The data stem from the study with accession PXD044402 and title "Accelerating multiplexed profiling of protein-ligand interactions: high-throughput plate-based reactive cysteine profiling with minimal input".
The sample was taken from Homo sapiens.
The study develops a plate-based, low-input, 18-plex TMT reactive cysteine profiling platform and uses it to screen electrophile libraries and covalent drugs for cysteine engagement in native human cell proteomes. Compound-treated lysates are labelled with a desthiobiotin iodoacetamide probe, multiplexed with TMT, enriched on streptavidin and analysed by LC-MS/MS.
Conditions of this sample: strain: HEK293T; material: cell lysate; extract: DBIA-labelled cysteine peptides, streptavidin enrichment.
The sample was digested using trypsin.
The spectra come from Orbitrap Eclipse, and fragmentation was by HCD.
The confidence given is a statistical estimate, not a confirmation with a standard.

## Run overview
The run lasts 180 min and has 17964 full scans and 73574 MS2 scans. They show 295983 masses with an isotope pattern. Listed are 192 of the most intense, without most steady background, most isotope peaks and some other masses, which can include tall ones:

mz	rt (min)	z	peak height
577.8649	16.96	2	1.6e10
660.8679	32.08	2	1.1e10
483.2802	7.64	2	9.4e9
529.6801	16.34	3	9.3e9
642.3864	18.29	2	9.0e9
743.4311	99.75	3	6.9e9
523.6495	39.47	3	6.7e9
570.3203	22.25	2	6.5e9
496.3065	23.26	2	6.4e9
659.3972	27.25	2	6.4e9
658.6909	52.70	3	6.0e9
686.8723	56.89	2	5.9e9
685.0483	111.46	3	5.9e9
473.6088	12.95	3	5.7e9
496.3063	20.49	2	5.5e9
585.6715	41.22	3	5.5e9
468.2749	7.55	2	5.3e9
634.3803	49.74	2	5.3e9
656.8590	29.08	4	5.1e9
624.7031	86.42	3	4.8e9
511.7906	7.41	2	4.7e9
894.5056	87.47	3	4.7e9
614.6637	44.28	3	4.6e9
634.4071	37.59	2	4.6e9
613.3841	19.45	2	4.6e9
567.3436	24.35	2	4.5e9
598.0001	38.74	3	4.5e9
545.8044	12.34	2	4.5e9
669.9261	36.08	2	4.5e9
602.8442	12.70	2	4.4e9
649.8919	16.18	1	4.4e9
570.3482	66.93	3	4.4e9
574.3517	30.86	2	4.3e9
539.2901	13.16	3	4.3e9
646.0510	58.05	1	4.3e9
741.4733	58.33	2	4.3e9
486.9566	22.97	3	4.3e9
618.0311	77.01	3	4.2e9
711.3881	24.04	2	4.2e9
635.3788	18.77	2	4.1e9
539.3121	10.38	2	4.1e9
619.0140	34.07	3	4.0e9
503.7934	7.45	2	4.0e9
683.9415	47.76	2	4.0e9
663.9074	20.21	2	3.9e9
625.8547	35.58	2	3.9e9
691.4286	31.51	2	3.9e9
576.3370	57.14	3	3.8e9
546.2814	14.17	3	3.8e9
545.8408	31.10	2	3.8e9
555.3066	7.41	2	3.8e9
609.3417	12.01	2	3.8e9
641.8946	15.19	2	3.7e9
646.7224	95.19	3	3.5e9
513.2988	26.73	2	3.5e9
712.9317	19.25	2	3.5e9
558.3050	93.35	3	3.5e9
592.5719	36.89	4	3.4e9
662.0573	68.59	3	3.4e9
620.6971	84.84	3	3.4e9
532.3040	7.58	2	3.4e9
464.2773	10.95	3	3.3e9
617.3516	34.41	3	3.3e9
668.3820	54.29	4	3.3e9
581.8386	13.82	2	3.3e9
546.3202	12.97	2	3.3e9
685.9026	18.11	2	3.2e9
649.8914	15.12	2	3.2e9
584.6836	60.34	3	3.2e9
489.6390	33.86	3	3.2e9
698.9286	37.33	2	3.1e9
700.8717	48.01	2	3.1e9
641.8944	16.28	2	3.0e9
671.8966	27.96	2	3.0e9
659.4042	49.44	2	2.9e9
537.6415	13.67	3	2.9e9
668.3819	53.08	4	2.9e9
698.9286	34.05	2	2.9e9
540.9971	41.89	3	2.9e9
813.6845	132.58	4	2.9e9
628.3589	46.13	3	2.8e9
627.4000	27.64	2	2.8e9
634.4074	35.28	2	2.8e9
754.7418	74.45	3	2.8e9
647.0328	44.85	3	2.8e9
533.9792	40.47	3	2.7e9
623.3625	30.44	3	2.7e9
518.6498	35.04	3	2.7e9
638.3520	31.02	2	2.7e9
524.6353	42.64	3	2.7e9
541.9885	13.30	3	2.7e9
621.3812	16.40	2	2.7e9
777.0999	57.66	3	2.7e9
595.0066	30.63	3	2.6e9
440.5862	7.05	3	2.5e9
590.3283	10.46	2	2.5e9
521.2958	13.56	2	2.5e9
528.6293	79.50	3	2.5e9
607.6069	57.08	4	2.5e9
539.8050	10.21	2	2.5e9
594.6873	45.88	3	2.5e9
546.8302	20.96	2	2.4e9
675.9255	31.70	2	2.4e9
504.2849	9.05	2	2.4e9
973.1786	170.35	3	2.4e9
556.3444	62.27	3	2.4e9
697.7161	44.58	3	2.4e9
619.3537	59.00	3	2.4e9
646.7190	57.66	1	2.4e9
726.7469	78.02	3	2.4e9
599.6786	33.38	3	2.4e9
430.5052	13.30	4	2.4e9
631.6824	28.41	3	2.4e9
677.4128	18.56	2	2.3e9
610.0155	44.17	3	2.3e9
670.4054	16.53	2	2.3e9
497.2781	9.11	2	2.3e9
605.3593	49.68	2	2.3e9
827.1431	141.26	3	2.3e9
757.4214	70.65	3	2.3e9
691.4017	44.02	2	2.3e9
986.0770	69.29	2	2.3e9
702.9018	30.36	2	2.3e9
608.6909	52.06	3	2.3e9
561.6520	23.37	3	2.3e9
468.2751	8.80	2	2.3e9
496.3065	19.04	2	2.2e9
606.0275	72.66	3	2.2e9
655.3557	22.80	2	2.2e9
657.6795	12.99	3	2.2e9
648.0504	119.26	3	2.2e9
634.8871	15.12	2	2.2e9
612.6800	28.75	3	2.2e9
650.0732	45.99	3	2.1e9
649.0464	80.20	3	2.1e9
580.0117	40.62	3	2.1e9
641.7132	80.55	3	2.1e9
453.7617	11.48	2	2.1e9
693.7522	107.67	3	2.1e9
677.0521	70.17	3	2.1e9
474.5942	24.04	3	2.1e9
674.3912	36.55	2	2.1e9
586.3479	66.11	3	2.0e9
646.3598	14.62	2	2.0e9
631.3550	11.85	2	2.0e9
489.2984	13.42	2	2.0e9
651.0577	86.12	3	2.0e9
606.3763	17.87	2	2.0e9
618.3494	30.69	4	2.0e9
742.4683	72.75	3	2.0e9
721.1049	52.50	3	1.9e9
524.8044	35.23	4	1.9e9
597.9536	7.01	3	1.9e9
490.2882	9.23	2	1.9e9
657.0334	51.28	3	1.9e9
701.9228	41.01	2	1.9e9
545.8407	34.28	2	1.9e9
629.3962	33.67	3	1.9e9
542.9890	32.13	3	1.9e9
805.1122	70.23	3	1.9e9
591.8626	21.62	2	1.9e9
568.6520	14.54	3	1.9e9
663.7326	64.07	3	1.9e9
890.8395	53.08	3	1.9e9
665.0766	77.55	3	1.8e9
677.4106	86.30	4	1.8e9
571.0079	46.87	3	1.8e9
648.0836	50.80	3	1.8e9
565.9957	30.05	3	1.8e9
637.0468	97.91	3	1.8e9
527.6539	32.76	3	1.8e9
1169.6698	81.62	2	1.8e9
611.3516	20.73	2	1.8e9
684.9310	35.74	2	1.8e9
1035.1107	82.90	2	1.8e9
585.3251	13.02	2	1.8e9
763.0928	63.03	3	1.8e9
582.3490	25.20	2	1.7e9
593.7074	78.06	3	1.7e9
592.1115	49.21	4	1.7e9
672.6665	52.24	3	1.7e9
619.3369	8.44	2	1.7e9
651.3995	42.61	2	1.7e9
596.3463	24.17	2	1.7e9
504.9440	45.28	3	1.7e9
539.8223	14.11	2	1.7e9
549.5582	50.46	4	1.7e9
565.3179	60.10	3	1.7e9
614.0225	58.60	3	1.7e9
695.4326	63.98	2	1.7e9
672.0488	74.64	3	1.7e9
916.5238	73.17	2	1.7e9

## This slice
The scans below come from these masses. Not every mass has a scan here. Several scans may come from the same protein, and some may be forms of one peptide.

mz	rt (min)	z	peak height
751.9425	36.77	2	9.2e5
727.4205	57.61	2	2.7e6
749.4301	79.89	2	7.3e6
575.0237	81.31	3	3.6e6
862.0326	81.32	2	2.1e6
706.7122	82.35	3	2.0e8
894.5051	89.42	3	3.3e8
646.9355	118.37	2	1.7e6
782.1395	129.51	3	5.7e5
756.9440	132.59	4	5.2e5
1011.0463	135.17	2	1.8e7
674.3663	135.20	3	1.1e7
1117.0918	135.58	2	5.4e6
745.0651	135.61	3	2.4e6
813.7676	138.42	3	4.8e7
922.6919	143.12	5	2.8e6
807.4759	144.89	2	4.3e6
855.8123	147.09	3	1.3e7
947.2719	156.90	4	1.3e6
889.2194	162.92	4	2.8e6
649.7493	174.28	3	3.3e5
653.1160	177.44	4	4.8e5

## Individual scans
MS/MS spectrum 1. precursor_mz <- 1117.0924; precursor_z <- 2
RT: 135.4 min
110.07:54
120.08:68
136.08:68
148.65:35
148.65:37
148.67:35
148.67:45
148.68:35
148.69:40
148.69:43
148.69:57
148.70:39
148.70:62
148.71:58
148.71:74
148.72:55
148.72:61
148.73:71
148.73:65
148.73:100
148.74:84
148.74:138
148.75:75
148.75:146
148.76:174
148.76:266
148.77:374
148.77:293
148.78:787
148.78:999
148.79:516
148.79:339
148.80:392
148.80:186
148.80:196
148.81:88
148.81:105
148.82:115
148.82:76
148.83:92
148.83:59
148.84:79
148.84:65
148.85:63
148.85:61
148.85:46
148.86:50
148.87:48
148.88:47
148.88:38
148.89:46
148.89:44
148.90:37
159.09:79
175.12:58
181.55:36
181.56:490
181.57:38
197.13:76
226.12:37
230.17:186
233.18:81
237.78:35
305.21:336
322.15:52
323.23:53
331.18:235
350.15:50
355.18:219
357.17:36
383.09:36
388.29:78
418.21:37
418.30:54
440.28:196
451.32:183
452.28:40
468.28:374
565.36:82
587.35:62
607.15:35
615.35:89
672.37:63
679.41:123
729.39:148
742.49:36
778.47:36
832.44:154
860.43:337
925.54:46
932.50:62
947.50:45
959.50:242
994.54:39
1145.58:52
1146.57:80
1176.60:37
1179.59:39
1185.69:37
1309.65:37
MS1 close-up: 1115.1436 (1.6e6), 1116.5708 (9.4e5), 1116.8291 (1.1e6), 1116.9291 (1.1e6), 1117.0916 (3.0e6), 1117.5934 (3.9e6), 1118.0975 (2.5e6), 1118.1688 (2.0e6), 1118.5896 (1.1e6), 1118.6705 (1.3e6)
Peak labels:
  468.28 b1
  860.43 b5
  305.21 whole tag
  959.50 b6
  440.28 a1
  451.32 y1
  832.44 a5
  729.39 b4
  679.41 y3
  615.35 b2
  565.36 y2
  159.09 imm(W)
  120.08 imm(F)
  136.08 imm(Y)
  672.37 b3
  587.35 a2
  1145.58 b7
  925.54 y5
  778.47 y4
Peptide candidates: {"(+304.21)-YFGGMVWYFVNNK(+304.21)": "99%"}
Source protein: Small ribosomal subunit protein mS22 (MRPS22, P82650)

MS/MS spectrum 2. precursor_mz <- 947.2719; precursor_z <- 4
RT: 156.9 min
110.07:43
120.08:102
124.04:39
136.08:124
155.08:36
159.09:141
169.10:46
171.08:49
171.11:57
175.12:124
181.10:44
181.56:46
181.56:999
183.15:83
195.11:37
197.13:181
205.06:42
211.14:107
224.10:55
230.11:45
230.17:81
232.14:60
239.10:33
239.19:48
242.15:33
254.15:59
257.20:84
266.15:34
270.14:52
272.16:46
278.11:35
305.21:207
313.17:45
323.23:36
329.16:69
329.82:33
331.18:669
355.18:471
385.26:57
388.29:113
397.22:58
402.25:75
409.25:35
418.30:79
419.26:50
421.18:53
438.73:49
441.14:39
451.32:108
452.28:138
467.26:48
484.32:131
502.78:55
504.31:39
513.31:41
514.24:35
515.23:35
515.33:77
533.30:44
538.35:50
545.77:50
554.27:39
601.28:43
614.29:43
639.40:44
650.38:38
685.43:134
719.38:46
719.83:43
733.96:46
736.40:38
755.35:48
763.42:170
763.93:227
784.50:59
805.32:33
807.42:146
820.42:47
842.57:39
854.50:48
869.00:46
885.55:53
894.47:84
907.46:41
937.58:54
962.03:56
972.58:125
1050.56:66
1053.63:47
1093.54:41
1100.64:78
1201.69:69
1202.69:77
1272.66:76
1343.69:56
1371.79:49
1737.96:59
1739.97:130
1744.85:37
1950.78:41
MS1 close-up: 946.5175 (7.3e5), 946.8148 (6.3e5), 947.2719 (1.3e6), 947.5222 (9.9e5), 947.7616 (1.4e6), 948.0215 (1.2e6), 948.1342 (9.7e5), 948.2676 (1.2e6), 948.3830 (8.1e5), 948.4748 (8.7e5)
Peak labels:
  763.93 b8++ isotope
  305.21 whole tag
  763.42 b8++
  159.09 imm(W)
  685.43 y7
  972.58 y10
  136.08 imm(Y)
  175.12 y1
  1100.64 y11
  1202.69 y12 isotope
  515.33 y5
  402.25 y4
  1201.69 y12
  232.14 y2
  784.50 y8
  885.55 y9
  419.26 b1
  1371.79 y14
  820.42 b5
  719.38 b4
  533.30 b3
  907.46 b6
  1093.54 b7
Peptide candidates: {"(+304.21)-NGGWTSWK(+304.21)PLWLC(+57.02)GYGLTQSTVGIIGLGR": "99%"}
Source protein: Glyoxylate reductase/hydroxypyruvate reductase (GRHPR, Q9UBQ7)

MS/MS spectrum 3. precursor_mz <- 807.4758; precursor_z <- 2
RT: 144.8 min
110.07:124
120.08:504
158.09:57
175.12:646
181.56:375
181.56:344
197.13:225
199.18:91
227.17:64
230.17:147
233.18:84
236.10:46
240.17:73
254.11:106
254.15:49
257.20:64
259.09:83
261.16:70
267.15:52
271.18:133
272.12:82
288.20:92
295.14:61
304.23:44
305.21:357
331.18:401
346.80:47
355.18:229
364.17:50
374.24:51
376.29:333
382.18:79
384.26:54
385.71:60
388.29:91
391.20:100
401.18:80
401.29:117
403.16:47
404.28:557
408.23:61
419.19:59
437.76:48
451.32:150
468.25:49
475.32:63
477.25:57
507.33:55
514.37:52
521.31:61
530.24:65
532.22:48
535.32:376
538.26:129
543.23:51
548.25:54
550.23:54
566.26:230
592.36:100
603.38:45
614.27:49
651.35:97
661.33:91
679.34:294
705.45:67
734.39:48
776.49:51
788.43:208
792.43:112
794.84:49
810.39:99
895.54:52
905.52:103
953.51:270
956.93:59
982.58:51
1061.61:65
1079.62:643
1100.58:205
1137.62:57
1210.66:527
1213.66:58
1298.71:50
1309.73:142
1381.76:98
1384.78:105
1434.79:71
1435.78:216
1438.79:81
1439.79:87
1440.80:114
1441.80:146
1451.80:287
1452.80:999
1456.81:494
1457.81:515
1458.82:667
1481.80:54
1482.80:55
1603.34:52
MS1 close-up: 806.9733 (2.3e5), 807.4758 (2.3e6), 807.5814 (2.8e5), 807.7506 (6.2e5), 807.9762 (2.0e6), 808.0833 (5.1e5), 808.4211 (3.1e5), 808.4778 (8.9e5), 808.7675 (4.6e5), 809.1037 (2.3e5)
Peak labels:
  175.12 y1
  1079.62 y9
  404.28 b1
  1210.66 y10
  120.08 imm(F)
  535.32 b2
  305.21 whole tag
  376.29 a1
  679.34 internal PSSFFL
  953.51 b6
  566.26 internal PSSFF
  788.43 b5-H2O
  1100.58 b7
  271.18 y2-NH3
  401.29 y3
  254.11 internal PSS-H2O
  288.20 y2
  272.12 internal PSS
  382.18 internal SFF
  1061.61 y9-H2O
  408.23 internal FFL
  521.31 internal FFLL
  419.19 internal PSSF
  1213.66 b8
  158.09 y1-NH3
  507.33 a2
  384.26 y3-NH3
  895.54 y7
  514.37 y4
  982.58 y8
  374.24 internal FLL
  364.17 internal SFF-H2O
  403.16 internal MPSS
Peptide candidates: {"(+304.21)-VMPSSFFLLLR": "99%"}
Source protein: TIP41-like protein (TIPRL, O75663)

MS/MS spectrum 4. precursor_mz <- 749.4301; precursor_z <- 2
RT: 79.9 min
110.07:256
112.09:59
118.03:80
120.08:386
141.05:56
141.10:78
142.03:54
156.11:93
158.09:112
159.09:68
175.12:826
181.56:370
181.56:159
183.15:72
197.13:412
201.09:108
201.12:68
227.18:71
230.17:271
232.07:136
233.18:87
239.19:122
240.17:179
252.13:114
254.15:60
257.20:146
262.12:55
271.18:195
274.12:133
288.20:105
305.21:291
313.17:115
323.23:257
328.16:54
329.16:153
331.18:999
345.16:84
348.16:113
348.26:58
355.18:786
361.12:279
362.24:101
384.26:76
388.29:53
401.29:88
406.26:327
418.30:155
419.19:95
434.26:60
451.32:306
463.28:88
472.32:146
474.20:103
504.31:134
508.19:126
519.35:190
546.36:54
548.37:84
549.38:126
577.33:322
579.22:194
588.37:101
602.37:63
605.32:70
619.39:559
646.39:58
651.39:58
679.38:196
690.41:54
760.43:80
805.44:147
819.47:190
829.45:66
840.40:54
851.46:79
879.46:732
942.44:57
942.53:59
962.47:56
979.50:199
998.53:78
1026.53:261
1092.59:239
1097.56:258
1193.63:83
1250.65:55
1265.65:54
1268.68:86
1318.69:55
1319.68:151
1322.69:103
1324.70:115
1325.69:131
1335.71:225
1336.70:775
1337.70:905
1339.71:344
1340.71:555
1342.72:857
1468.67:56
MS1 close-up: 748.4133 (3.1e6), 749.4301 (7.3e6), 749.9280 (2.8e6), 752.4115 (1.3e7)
Peak labels:
  175.12 y1
  879.46 b5
  619.39 y5
  120.08 imm(F)
  406.26 b1
  305.21 whole tag
  361.12 internal C(+57.02)AE
  1026.53 b6
  1097.56 b7
  1092.59 y9
  979.50 y8
  679.38 b3
  271.18 y2-NH3
  519.35 b2
  819.47 y7
  472.32 y4
  508.19 internal C(+57.02)AEF
  348.16 internal AEF
  158.09 y1-NH3
  288.20 y2
  474.20 internal IC(+57.02)AE
  419.19 internal AEFA
  401.29 y3
  345.16 internal IC(+57.02)A
  851.46 a5
  998.53 a6
  384.26 y3-NH3
  602.37 y5-NH3
  112.09 imm(R-NH3)
  651.39 a3
  962.47 y8-NH3
Peptide candidates: {"(+304.21)-TIC(+57.02)AEFAILR": "90%"}
Source protein: U5 small nuclear ribonucleoprotein 200 kDa helicase (SNRNP200, O75643)

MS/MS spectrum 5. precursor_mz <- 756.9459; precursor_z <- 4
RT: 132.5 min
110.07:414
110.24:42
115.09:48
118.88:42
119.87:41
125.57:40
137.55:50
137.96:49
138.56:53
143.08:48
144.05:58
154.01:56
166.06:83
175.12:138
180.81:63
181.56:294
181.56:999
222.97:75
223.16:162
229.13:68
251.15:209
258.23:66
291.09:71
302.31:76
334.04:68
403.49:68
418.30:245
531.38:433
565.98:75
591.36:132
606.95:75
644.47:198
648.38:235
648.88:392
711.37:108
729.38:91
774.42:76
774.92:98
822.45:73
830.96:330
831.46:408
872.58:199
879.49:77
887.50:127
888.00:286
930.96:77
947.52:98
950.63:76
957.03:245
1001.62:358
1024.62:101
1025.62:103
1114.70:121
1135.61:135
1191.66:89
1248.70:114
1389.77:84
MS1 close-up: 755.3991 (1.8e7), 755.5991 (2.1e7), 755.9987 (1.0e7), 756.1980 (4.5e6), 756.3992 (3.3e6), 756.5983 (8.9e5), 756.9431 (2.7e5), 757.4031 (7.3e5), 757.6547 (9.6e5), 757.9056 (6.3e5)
Peak labels:
  531.38 b2
  110.07 imm(H)
  831.46 y15++ isotope
  1001.62 b6
  830.96 y15++
  418.30 b1
  648.38 y12++
  872.58 b5
  644.47 b3
  175.12 y1
  887.50 y16++
  1114.70 b7
  1025.62 y10 isotope
  1024.62 y10
  947.52 y17-NH3++
  774.92 y14++ isotope
  774.42 y14++
  822.45 y15-NH3++
  229.13 y2-NH3
Peptide candidates: {"(+304.21)-LIILDEIHLLHDDRGPVLEALVAR": "99%"}
Source protein: U5 small nuclear ribonucleoprotein 200 kDa helicase (SNRNP200, O75643)

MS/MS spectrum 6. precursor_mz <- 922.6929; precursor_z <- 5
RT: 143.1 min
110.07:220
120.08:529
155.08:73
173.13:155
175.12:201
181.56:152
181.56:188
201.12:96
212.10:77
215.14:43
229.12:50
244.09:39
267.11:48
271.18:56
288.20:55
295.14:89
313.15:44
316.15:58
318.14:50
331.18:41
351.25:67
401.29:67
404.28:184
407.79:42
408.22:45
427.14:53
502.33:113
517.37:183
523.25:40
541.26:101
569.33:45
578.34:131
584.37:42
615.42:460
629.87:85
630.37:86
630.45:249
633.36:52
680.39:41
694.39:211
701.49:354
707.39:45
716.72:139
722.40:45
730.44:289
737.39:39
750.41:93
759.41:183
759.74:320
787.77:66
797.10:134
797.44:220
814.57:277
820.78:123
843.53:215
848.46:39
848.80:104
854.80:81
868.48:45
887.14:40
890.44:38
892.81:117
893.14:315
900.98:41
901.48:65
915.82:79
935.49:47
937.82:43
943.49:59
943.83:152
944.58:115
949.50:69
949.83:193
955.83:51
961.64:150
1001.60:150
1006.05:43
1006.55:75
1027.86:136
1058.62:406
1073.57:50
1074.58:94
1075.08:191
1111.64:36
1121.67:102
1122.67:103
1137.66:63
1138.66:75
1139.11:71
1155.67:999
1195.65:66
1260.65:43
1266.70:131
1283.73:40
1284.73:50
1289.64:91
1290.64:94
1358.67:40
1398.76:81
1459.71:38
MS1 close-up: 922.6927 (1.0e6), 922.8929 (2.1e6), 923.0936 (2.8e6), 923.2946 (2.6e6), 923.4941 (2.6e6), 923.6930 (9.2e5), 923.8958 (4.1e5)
Peak labels:
  1155.67 y11
  120.08 imm(F)
  615.42 y5
  1058.62 y10
  701.49 b4
  759.74 b16+++ isotope
  893.14 b20+++ isotope
  730.44 y6
  814.57 b5
  630.45 b3
  797.44 b17+++ isotope
  110.07 imm(H)
  843.53 y7
  694.39 b9++
  175.12 y1
  1075.08 b15++ isotope
  404.28 b1
  517.37 b2
  759.41 b16+++
  173.13 internal SL-CO
  1001.60 y9
  961.64 b6
  716.72 b15+++
  797.10 b17+++
  578.34 y11++
  1266.70 y12-NH3
  820.78 b18+++
  892.81 b20+++
  944.58 y8
  502.33 y4
  1122.67 b7 isotope
  1121.67 b7
  541.26 internal PGGTLD
  201.12 internal SL
  1074.58 b15++
  630.37 b8++ isotope
  629.87 b8++
  1398.76 y13
  212.10 internal PGG
  1006.55 b14++ isotope
  1138.66 y11-H2O isotope
  155.08 internal PG
  949.50 b13++
  401.29 y3
  901.48 b12++ isotope
  1137.66 y11-H2O
  316.15 internal SLD
  271.18 y2-NH3
  288.20 y2
  427.14 internal C(+57.02)HE
  633.36 y12-H2O++
  1284.73 y12 isotope
  229.12 internal LD
  267.11 internal HE
  569.33 y11-H2O++
  313.15 internal PGGT
  215.14 internal TL
  1006.05 b14++
  900.98 b12++
  1283.73 y12
  244.09 internal DQ
Peptide candidates: {"(+304.21)-VLLALFC(+57.02)HEPC(+57.02)RPLHQLATDSTFSLDQPGGTLDLTLIR": "99%"}
Source protein: Transcription intermediary factor 1-beta (TRIM28, Q13263)

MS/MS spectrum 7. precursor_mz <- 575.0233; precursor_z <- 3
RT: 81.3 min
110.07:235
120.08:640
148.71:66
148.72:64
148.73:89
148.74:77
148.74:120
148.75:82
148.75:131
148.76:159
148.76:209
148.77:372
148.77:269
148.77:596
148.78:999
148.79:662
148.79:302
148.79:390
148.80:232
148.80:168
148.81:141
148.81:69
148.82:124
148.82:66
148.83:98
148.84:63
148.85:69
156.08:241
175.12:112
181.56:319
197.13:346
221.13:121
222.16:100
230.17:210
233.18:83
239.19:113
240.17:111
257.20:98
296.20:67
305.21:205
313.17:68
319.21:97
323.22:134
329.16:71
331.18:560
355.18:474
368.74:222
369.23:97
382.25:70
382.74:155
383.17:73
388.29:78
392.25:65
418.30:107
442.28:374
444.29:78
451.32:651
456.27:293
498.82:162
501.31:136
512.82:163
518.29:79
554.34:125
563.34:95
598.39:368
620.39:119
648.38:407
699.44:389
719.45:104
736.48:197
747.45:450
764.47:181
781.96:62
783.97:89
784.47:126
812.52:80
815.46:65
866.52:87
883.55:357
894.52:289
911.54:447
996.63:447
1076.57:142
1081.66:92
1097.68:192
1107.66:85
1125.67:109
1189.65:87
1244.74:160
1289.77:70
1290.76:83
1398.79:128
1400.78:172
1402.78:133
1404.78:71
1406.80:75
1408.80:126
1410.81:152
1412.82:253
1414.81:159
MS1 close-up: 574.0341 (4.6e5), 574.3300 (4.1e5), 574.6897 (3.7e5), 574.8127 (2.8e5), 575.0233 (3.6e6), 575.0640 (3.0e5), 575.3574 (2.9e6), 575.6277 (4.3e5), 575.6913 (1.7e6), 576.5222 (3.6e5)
Peak labels:
  451.32 y1
  120.08 imm(F)
  747.45 b4-NH3
  911.54 b5
  648.38 b3-NH3
  699.44 y3
  598.39 y2
  883.55 a5
  456.27 b5++
  894.52 b5-NH3
  305.21 whole tag
  736.48 a4
  1097.68 a7
  764.47 b4
  512.82 b6++
  1244.74 y8-H2O
  382.74 b4++
  501.31 b2-NH3
  554.34 b7-H2O++
  1125.67 b7
  563.34 b7++
  1107.66 b7-H2O
  812.52 y4
Peptide candidates: {"(+304.21)-RGFVFITFK(+304.21)": "99%"}
Source protein: Heterogeneous nuclear ribonucleoprotein A/B (HNRNPAB, Q99729)

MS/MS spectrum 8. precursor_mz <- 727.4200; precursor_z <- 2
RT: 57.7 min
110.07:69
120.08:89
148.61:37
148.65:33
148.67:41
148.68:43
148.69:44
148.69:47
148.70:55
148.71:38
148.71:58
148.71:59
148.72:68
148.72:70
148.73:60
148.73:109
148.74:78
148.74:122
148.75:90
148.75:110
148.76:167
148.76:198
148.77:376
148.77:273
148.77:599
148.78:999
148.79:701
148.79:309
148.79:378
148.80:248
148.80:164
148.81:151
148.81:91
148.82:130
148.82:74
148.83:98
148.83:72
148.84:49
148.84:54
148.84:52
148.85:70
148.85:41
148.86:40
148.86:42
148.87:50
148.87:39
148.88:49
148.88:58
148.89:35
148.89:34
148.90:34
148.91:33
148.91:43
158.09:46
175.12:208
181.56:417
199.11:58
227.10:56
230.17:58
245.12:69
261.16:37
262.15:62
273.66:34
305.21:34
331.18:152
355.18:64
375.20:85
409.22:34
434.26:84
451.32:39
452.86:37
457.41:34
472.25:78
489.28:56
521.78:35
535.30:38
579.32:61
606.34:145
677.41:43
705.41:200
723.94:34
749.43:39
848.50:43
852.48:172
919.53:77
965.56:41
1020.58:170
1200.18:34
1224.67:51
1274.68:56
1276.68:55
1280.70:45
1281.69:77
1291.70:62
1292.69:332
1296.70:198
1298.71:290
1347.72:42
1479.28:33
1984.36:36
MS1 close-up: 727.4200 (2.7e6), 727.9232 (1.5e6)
Peak labels:
  175.12 y1
  705.41 b4
  852.48 b5
  1020.58 y9
  606.34 b3
  120.08 imm(F)
  434.26 b1
  472.25 y4-NH3
  919.53 y8
  245.12 y2-NH3
  262.15 y2
  489.28 y4
  158.09 y1-NH3
  848.50 y7
  677.41 a4
  965.56 b6
  749.43 y6
  535.30 b2
  305.21 whole tag
Peptide candidates: {"(+304.21)-ETAVFINISR": "90%"}
Source protein: Glyoxylate reductase/hydroxypyruvate reductase (GRHPR, Q9UBQ7)

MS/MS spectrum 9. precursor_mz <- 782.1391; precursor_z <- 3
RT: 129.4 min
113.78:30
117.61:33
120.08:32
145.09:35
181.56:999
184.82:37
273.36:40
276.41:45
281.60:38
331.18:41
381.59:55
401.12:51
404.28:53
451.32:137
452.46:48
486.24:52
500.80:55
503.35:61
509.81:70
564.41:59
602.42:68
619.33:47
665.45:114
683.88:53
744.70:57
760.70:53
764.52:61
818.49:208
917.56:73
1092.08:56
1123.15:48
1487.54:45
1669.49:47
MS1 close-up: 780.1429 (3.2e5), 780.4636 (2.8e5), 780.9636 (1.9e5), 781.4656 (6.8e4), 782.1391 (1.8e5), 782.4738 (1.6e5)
Peak labels:
  818.49 b5
  451.32 y1
  665.45 y3
  917.56 b6
  602.42 b3
  503.35 b2
  764.52 y4
  564.41 y2
  404.28 b1
  120.08 imm(F)
Peptide candidates: {"(+304.21)-VVVTDVTSNFLTVTIK(+304.21)": "99%"}
Source protein: Chromobox protein homolog 8 (CBX8, Q9HC52)

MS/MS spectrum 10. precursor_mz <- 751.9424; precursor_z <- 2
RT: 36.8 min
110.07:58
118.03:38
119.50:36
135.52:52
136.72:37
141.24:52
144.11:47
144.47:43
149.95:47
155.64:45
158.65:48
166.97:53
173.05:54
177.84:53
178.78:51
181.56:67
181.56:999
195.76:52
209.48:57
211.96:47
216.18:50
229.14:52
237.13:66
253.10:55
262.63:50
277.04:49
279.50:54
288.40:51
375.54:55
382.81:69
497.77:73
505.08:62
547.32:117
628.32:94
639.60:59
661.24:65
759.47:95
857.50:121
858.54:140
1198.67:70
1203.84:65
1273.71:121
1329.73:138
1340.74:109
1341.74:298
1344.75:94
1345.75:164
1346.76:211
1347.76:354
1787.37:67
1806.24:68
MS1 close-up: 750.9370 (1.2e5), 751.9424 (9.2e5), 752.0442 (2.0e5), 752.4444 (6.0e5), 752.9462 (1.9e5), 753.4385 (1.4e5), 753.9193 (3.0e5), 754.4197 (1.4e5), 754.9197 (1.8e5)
Peak labels:
  858.54 b5
  857.50 y7
  547.32 b2
  759.47 b4
  628.32 y5-NH3
  110.07 imm(H)
Peptide candidates: {"(+304.21)-NQVLVFVHSR": "90%"}
Source protein: U5 small nuclear ribonucleoprotein 200 kDa helicase (SNRNP200, O75643)

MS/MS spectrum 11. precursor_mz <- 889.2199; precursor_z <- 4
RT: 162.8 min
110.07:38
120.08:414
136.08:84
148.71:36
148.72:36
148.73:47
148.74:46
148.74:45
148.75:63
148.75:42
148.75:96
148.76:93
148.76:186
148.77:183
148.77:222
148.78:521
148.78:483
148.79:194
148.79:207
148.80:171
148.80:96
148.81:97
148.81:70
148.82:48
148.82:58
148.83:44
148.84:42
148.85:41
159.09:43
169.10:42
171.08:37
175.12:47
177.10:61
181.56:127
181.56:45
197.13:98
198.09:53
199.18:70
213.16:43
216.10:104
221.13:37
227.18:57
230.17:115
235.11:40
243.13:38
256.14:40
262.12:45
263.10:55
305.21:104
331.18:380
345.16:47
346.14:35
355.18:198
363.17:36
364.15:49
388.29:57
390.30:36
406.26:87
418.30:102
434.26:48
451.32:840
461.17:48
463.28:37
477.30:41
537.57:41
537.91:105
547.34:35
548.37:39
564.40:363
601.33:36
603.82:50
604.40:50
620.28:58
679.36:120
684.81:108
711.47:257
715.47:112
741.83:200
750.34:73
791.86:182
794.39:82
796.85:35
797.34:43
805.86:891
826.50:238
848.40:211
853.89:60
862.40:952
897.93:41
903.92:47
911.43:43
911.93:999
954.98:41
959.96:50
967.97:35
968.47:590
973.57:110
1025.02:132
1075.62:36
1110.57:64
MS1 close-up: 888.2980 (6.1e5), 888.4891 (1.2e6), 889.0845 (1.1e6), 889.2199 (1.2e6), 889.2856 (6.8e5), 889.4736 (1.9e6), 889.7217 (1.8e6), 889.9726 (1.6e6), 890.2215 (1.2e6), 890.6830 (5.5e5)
Peak labels:
  911.93 b13++
  862.40 b12++
  805.86 b11++
  451.32 y1
  968.47 b14++
  120.08 imm(F)
  564.40 y2
  711.47 y3
  826.50 y4
  741.83 b10++
  1025.02 b15++
  679.36 b4
  973.57 y5
  684.81 b9++
  216.10 internal NT
  305.21 whole tag
  406.26 b1
  794.39 b5
  199.18 internal LL-CO
  853.89 b12-NH3++
  620.28 b8++
  227.18 internal LL
  263.10 internal FD
  198.09 internal NT-H2O
  959.96 b14-NH3++
  364.15 internal TFD
  345.16 internal FNT-H2O
  262.12 internal FN
  213.16 internal LV
  797.34 b11-NH3++
  477.30 b2
  235.11 internal FD-CO
  363.17 internal FNT
  796.85 b11-H2O++
  346.14 internal TFD-H2O
Peptide candidates: {"(+304.21)-TASDDREC(+57.02)ENQLVLLLGFNTFDFIK(+304.21)": "99%"}
Source protein: U5 small nuclear ribonucleoprotein 200 kDa helicase (SNRNP200, O75643)

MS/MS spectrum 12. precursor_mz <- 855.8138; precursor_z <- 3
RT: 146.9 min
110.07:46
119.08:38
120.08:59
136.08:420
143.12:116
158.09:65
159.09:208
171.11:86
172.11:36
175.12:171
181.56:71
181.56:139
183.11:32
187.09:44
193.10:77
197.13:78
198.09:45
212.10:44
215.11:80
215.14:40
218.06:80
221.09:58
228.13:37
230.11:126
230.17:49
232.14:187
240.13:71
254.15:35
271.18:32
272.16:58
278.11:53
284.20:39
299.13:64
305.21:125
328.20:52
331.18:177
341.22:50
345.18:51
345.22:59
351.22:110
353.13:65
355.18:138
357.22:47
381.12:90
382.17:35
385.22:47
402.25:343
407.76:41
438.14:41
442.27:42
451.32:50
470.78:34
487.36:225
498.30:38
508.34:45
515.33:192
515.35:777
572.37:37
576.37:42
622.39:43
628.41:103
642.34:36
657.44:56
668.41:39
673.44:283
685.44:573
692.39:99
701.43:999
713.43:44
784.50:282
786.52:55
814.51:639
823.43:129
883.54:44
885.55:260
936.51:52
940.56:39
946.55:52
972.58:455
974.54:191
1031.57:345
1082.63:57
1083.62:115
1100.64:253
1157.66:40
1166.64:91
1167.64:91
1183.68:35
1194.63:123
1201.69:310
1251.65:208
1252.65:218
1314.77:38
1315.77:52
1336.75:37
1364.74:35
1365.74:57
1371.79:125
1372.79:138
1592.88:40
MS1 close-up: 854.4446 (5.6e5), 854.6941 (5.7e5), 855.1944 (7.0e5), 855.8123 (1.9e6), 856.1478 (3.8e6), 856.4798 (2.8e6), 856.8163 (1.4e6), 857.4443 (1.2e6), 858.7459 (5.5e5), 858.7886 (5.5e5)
Compared with scan 2, this peptide measures about 1220.64 Da lighter. Shared peaks include that scan's y5, y7, y8, y9, y10, y11, y12 and y14.
Peak labels:
  701.43 b3
  515.35 b2
  814.51 b4
  685.44 y7
  972.58 y10
  136.08 imm(Y)
  1031.57 b6
  402.25 y4
  1201.69 y12
  673.44 a3
  784.50 y8
  885.55 y9
  1100.64 y11
  487.36 a2
  1252.65 b8 isotope
  159.09 imm(W)
  1251.65 b8
  515.33 y5
  974.54 b5
  232.14 y2
  175.12 y1
  1372.79 y14 isotope
  230.11 internal TQ
  305.21 whole tag
  1371.79 y14
  1194.63 b7
  143.12 internal GL-CO
  1083.62 y11-NH3
  628.41 y6
  1167.64 a7 isotope
  1166.64 a7
  381.12 internal C(+57.02)GY
  171.11 internal GL
  218.06 internal C(+57.02)G
  215.11 y2-NH3
  197.13 internal LT-H2O
  193.10 internal GY-CO
  158.09 y1-NH3
  345.22 y3
  221.09 internal GY
  272.16 internal GLT
  1365.74 b9 isotope
  1082.63 y11-H2O
  786.52 a4
  278.11 internal GYG
  946.55 a5
  1315.77 y13 isotope
  328.20 y3-NH3
  345.18 internal STVG
  341.22 internal GIIG
  385.22 y4-NH3
  212.10 internal TQ-H2O
  438.14 internal C(+57.02)GYG
  215.14 internal LT
  284.20 internal GII
  668.41 y7-NH3
  498.30 y5-NH3
  1314.77 y13
  228.13 internal GLG
  1364.74 b9
  254.15 internal GLT-H2O
  1183.68 y12-H2O
Peptide candidates: {"(+304.21)-PLWLC(+57.02)GYGLTQSTVGIIGLGR": "99%"}
Source protein: Glyoxylate reductase/hydroxypyruvate reductase (GRHPR, Q9UBQ7)

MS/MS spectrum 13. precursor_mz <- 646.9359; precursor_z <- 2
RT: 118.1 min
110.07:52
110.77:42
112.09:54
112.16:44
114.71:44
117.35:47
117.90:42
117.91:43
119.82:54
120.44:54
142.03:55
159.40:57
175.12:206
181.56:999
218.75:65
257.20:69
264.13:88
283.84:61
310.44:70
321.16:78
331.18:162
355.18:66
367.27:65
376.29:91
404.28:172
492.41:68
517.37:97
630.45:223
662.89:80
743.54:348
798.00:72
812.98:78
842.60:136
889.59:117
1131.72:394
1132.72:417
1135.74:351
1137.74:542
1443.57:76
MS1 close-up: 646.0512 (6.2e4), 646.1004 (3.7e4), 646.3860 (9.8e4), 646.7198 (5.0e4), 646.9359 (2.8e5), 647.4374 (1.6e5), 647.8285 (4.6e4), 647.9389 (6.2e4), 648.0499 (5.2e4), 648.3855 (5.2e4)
Peak labels:
  743.54 b4
  630.45 b3
  175.12 y1
  404.28 b1
  842.60 b5
  889.59 y7
  517.37 b2
  376.29 a1
  321.16 y2-NH3
  112.09 imm(R-NH3)
Peptide candidates: {"(+304.21)-VILLVLYR": "99%"}
Source protein: Structure-specific endonuclease subunit MUS81 (MUS81, Q96NY9)

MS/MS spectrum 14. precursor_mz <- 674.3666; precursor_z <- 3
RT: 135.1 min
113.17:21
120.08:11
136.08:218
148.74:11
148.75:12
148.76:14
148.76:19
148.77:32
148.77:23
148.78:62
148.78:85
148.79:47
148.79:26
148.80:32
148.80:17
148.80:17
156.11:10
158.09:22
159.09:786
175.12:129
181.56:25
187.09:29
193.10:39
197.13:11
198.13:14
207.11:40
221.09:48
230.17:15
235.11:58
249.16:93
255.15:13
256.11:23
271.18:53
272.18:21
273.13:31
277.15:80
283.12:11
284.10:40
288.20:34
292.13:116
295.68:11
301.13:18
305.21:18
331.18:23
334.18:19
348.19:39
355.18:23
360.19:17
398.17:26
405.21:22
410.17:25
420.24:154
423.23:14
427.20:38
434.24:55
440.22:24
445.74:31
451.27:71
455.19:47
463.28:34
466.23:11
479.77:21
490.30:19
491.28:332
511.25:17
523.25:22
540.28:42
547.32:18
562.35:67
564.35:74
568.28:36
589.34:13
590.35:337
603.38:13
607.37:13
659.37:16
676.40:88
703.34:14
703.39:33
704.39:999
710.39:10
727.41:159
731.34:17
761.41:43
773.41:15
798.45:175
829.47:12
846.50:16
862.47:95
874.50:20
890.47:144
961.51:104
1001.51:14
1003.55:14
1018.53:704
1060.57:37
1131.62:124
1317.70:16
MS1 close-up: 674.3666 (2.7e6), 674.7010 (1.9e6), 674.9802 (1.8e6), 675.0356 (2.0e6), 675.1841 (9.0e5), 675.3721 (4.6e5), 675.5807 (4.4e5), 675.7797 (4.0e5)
Peak labels:
  704.39 b4
  159.09 imm(W)
  1018.53 y8
  590.35 b3
  491.28 b2
  136.08 imm(Y)
  798.45 y6
  727.41 y5
  420.24 b1
  890.47 b5
  175.12 y1
  1131.62 y9
  292.13 internal GYA
  961.51 y7
  862.47 a5
  249.16 internal YL-CO
  676.40 a4
  277.15 internal YL
  564.35 y4
  451.27 y3
  562.35 a3
  235.11 internal YA
  434.24 y3-NH3
  271.18 y2-NH3
  221.09 internal GY
  455.19 internal GYAY
  207.11 internal YA-CO
  348.19 internal AYL
  193.10 internal GY-CO
  1060.57 b7
  288.20 y2
  463.28 a2
  273.13 internal NW-CO
  398.17 internal YAY
  440.22 internal YLY
  405.21 internal LGYA
  158.09 y1-NH3
  334.18 internal LGY
  301.13 internal NW
  547.32 y4-NH3
  305.21 whole tag
  511.25 internal YAYL
  1317.70 y10
  1001.51 y8-NH3
  1003.55 b6
  710.39 y5-NH3
Peptide candidates: {"(+304.21)-DAVNWLGYAYLYIR": "99%"}
Source protein: U5 small nuclear ribonucleoprotein 200 kDa helicase (SNRNP200, O75643)

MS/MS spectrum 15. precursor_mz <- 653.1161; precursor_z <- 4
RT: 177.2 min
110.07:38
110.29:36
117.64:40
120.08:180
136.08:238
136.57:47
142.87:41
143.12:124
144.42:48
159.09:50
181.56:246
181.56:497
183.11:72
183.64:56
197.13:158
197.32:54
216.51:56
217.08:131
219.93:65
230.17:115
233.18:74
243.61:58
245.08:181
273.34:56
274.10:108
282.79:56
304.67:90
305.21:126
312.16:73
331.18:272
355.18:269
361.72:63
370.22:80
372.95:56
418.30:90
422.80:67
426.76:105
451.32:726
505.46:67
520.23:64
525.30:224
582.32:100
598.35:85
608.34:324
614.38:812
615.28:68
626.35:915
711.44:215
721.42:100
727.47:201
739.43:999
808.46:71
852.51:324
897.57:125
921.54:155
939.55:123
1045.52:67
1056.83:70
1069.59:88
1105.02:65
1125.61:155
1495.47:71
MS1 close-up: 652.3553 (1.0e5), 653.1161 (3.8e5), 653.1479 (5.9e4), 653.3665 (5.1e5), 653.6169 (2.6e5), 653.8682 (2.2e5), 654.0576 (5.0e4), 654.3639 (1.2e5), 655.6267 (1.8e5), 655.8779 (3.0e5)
Peak labels:
  739.43 b4
  626.35 b3
  614.38 y2
  451.32 y1
  608.34 b3-H2O
  852.51 b5
  136.08 imm(Y)
  525.30 b2
  711.44 a4
  727.47 y3
  245.08 internal DE
  1125.61 b8
  921.54 b6-H2O
  217.08 internal SE
  305.21 whole tag
  897.57 y5
  939.55 b6
  274.10 internal SEG
  721.42 b4-H2O
  598.35 a3
Peptide candidates: {"(+304.21)-GYTLLSEGIDEMVGIIYK(+304.21)": "99%"}
Source protein: U5 small nuclear ribonucleoprotein 200 kDa helicase (SNRNP200, O75643)

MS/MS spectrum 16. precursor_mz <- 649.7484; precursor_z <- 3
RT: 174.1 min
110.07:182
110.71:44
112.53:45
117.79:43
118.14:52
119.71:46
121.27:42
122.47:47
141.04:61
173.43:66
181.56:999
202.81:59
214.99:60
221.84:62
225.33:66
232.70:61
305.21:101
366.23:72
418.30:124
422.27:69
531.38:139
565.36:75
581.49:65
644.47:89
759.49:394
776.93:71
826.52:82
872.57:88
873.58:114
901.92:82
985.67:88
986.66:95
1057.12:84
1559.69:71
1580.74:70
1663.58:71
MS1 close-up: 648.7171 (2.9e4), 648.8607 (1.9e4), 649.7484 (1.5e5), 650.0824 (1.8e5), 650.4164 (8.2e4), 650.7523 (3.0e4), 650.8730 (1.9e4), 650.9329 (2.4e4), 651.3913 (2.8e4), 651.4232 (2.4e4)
Peak labels:
  759.49 b4
  110.07 imm(H)
  531.38 b2
  418.30 b1
  305.21 whole tag
  986.66 b6 isotope
  644.47 b3
  872.57 b5
  985.67 b6
  565.36 y2
Peptide candidates: {"(+304.21)-LLIDIIHFLNK(+304.21)": "99%"}
Source protein: Rotatin (RTTN, Q86VV8)

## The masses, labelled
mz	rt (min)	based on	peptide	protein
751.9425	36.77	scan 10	(+304.21)-NQVLVFVHSR	SNRNP200
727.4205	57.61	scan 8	(+304.21)-ETAVFINISR	GRHPR
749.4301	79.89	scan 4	(+304.21)-TIC(+57.02)AEFAILR	SNRNP200
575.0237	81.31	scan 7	(+304.21)-RGFVFITFK(+304.21)	HNRNPAB
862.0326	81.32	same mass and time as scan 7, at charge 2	(+304.21)-RGFVFITFK(+304.21)	HNRNPAB
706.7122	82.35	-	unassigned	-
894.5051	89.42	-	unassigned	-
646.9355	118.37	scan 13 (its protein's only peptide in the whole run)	(+304.21)-VILLVLYR	MUS81 (rests on one peptide)
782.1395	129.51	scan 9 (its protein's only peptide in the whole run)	(+304.21)-VVVTDVTSNFLTVTIK(+304.21)	CBX8 (rests on one peptide)
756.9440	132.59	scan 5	(+304.21)-LIILDEIHLLHDDRGPVLEALVAR	SNRNP200
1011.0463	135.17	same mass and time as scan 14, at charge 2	(+304.21)-DAVNWLGYAYLYIR	SNRNP200
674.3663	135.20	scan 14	(+304.21)-DAVNWLGYAYLYIR	SNRNP200
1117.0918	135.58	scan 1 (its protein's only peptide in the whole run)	(+304.21)-YFGGMVWYFVNNK(+304.21)	MRPS22 (rests on one peptide)
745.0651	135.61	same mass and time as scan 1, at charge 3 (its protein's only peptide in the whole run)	(+304.21)-YFGGMVWYFVNNK(+304.21)	MRPS22 (rests on one peptide)
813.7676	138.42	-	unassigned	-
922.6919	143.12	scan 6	(+304.21)-VLLALFC(+57.02)HEPC(+57.02)RPLHQLATDSTFSLDQPGGTLDLTLIR	TRIM28
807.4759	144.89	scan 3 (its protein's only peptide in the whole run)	(+304.21)-VMPSSFFLLLR	TIPRL (rests on one peptide)
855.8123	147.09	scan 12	(+304.21)-PLWLC(+57.02)GYGLTQSTVGIIGLGR	GRHPR
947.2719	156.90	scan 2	(+304.21)-NGGWTSWK(+304.21)PLWLC(+57.02)GYGLTQSTVGIIGLGR	GRHPR
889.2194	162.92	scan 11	(+304.21)-TASDDREC(+57.02)ENQLVLLLGFNTFDFIK(+304.21)	SNRNP200
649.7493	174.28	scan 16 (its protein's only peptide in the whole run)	(+304.21)-LLIDIIHFLNK(+304.21)	RTTN (rests on one peptide)
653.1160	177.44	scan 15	(+304.21)-GYTLLSEGIDEMVGIIYK(+304.21)	SNRNP200

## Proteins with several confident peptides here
- Scans 2, 8 and 12: 3 peptides of Glyoxylate reductase/hydroxypyruvate reductase (GRHPR, Q9UBQ7). These scans cover residues 135-163 and 236-245 of its 328 residues.
- Scans 4, 5, 10, 11, 14 and 15: 6 peptides of U5 small nuclear ribonucleoprotein 200 kDa helicase (SNRNP200, O75643). These scans cover residues 86-103, 295-319, 611-634, 719-728, 915-928 and 1357-1366 of its 2136 residues.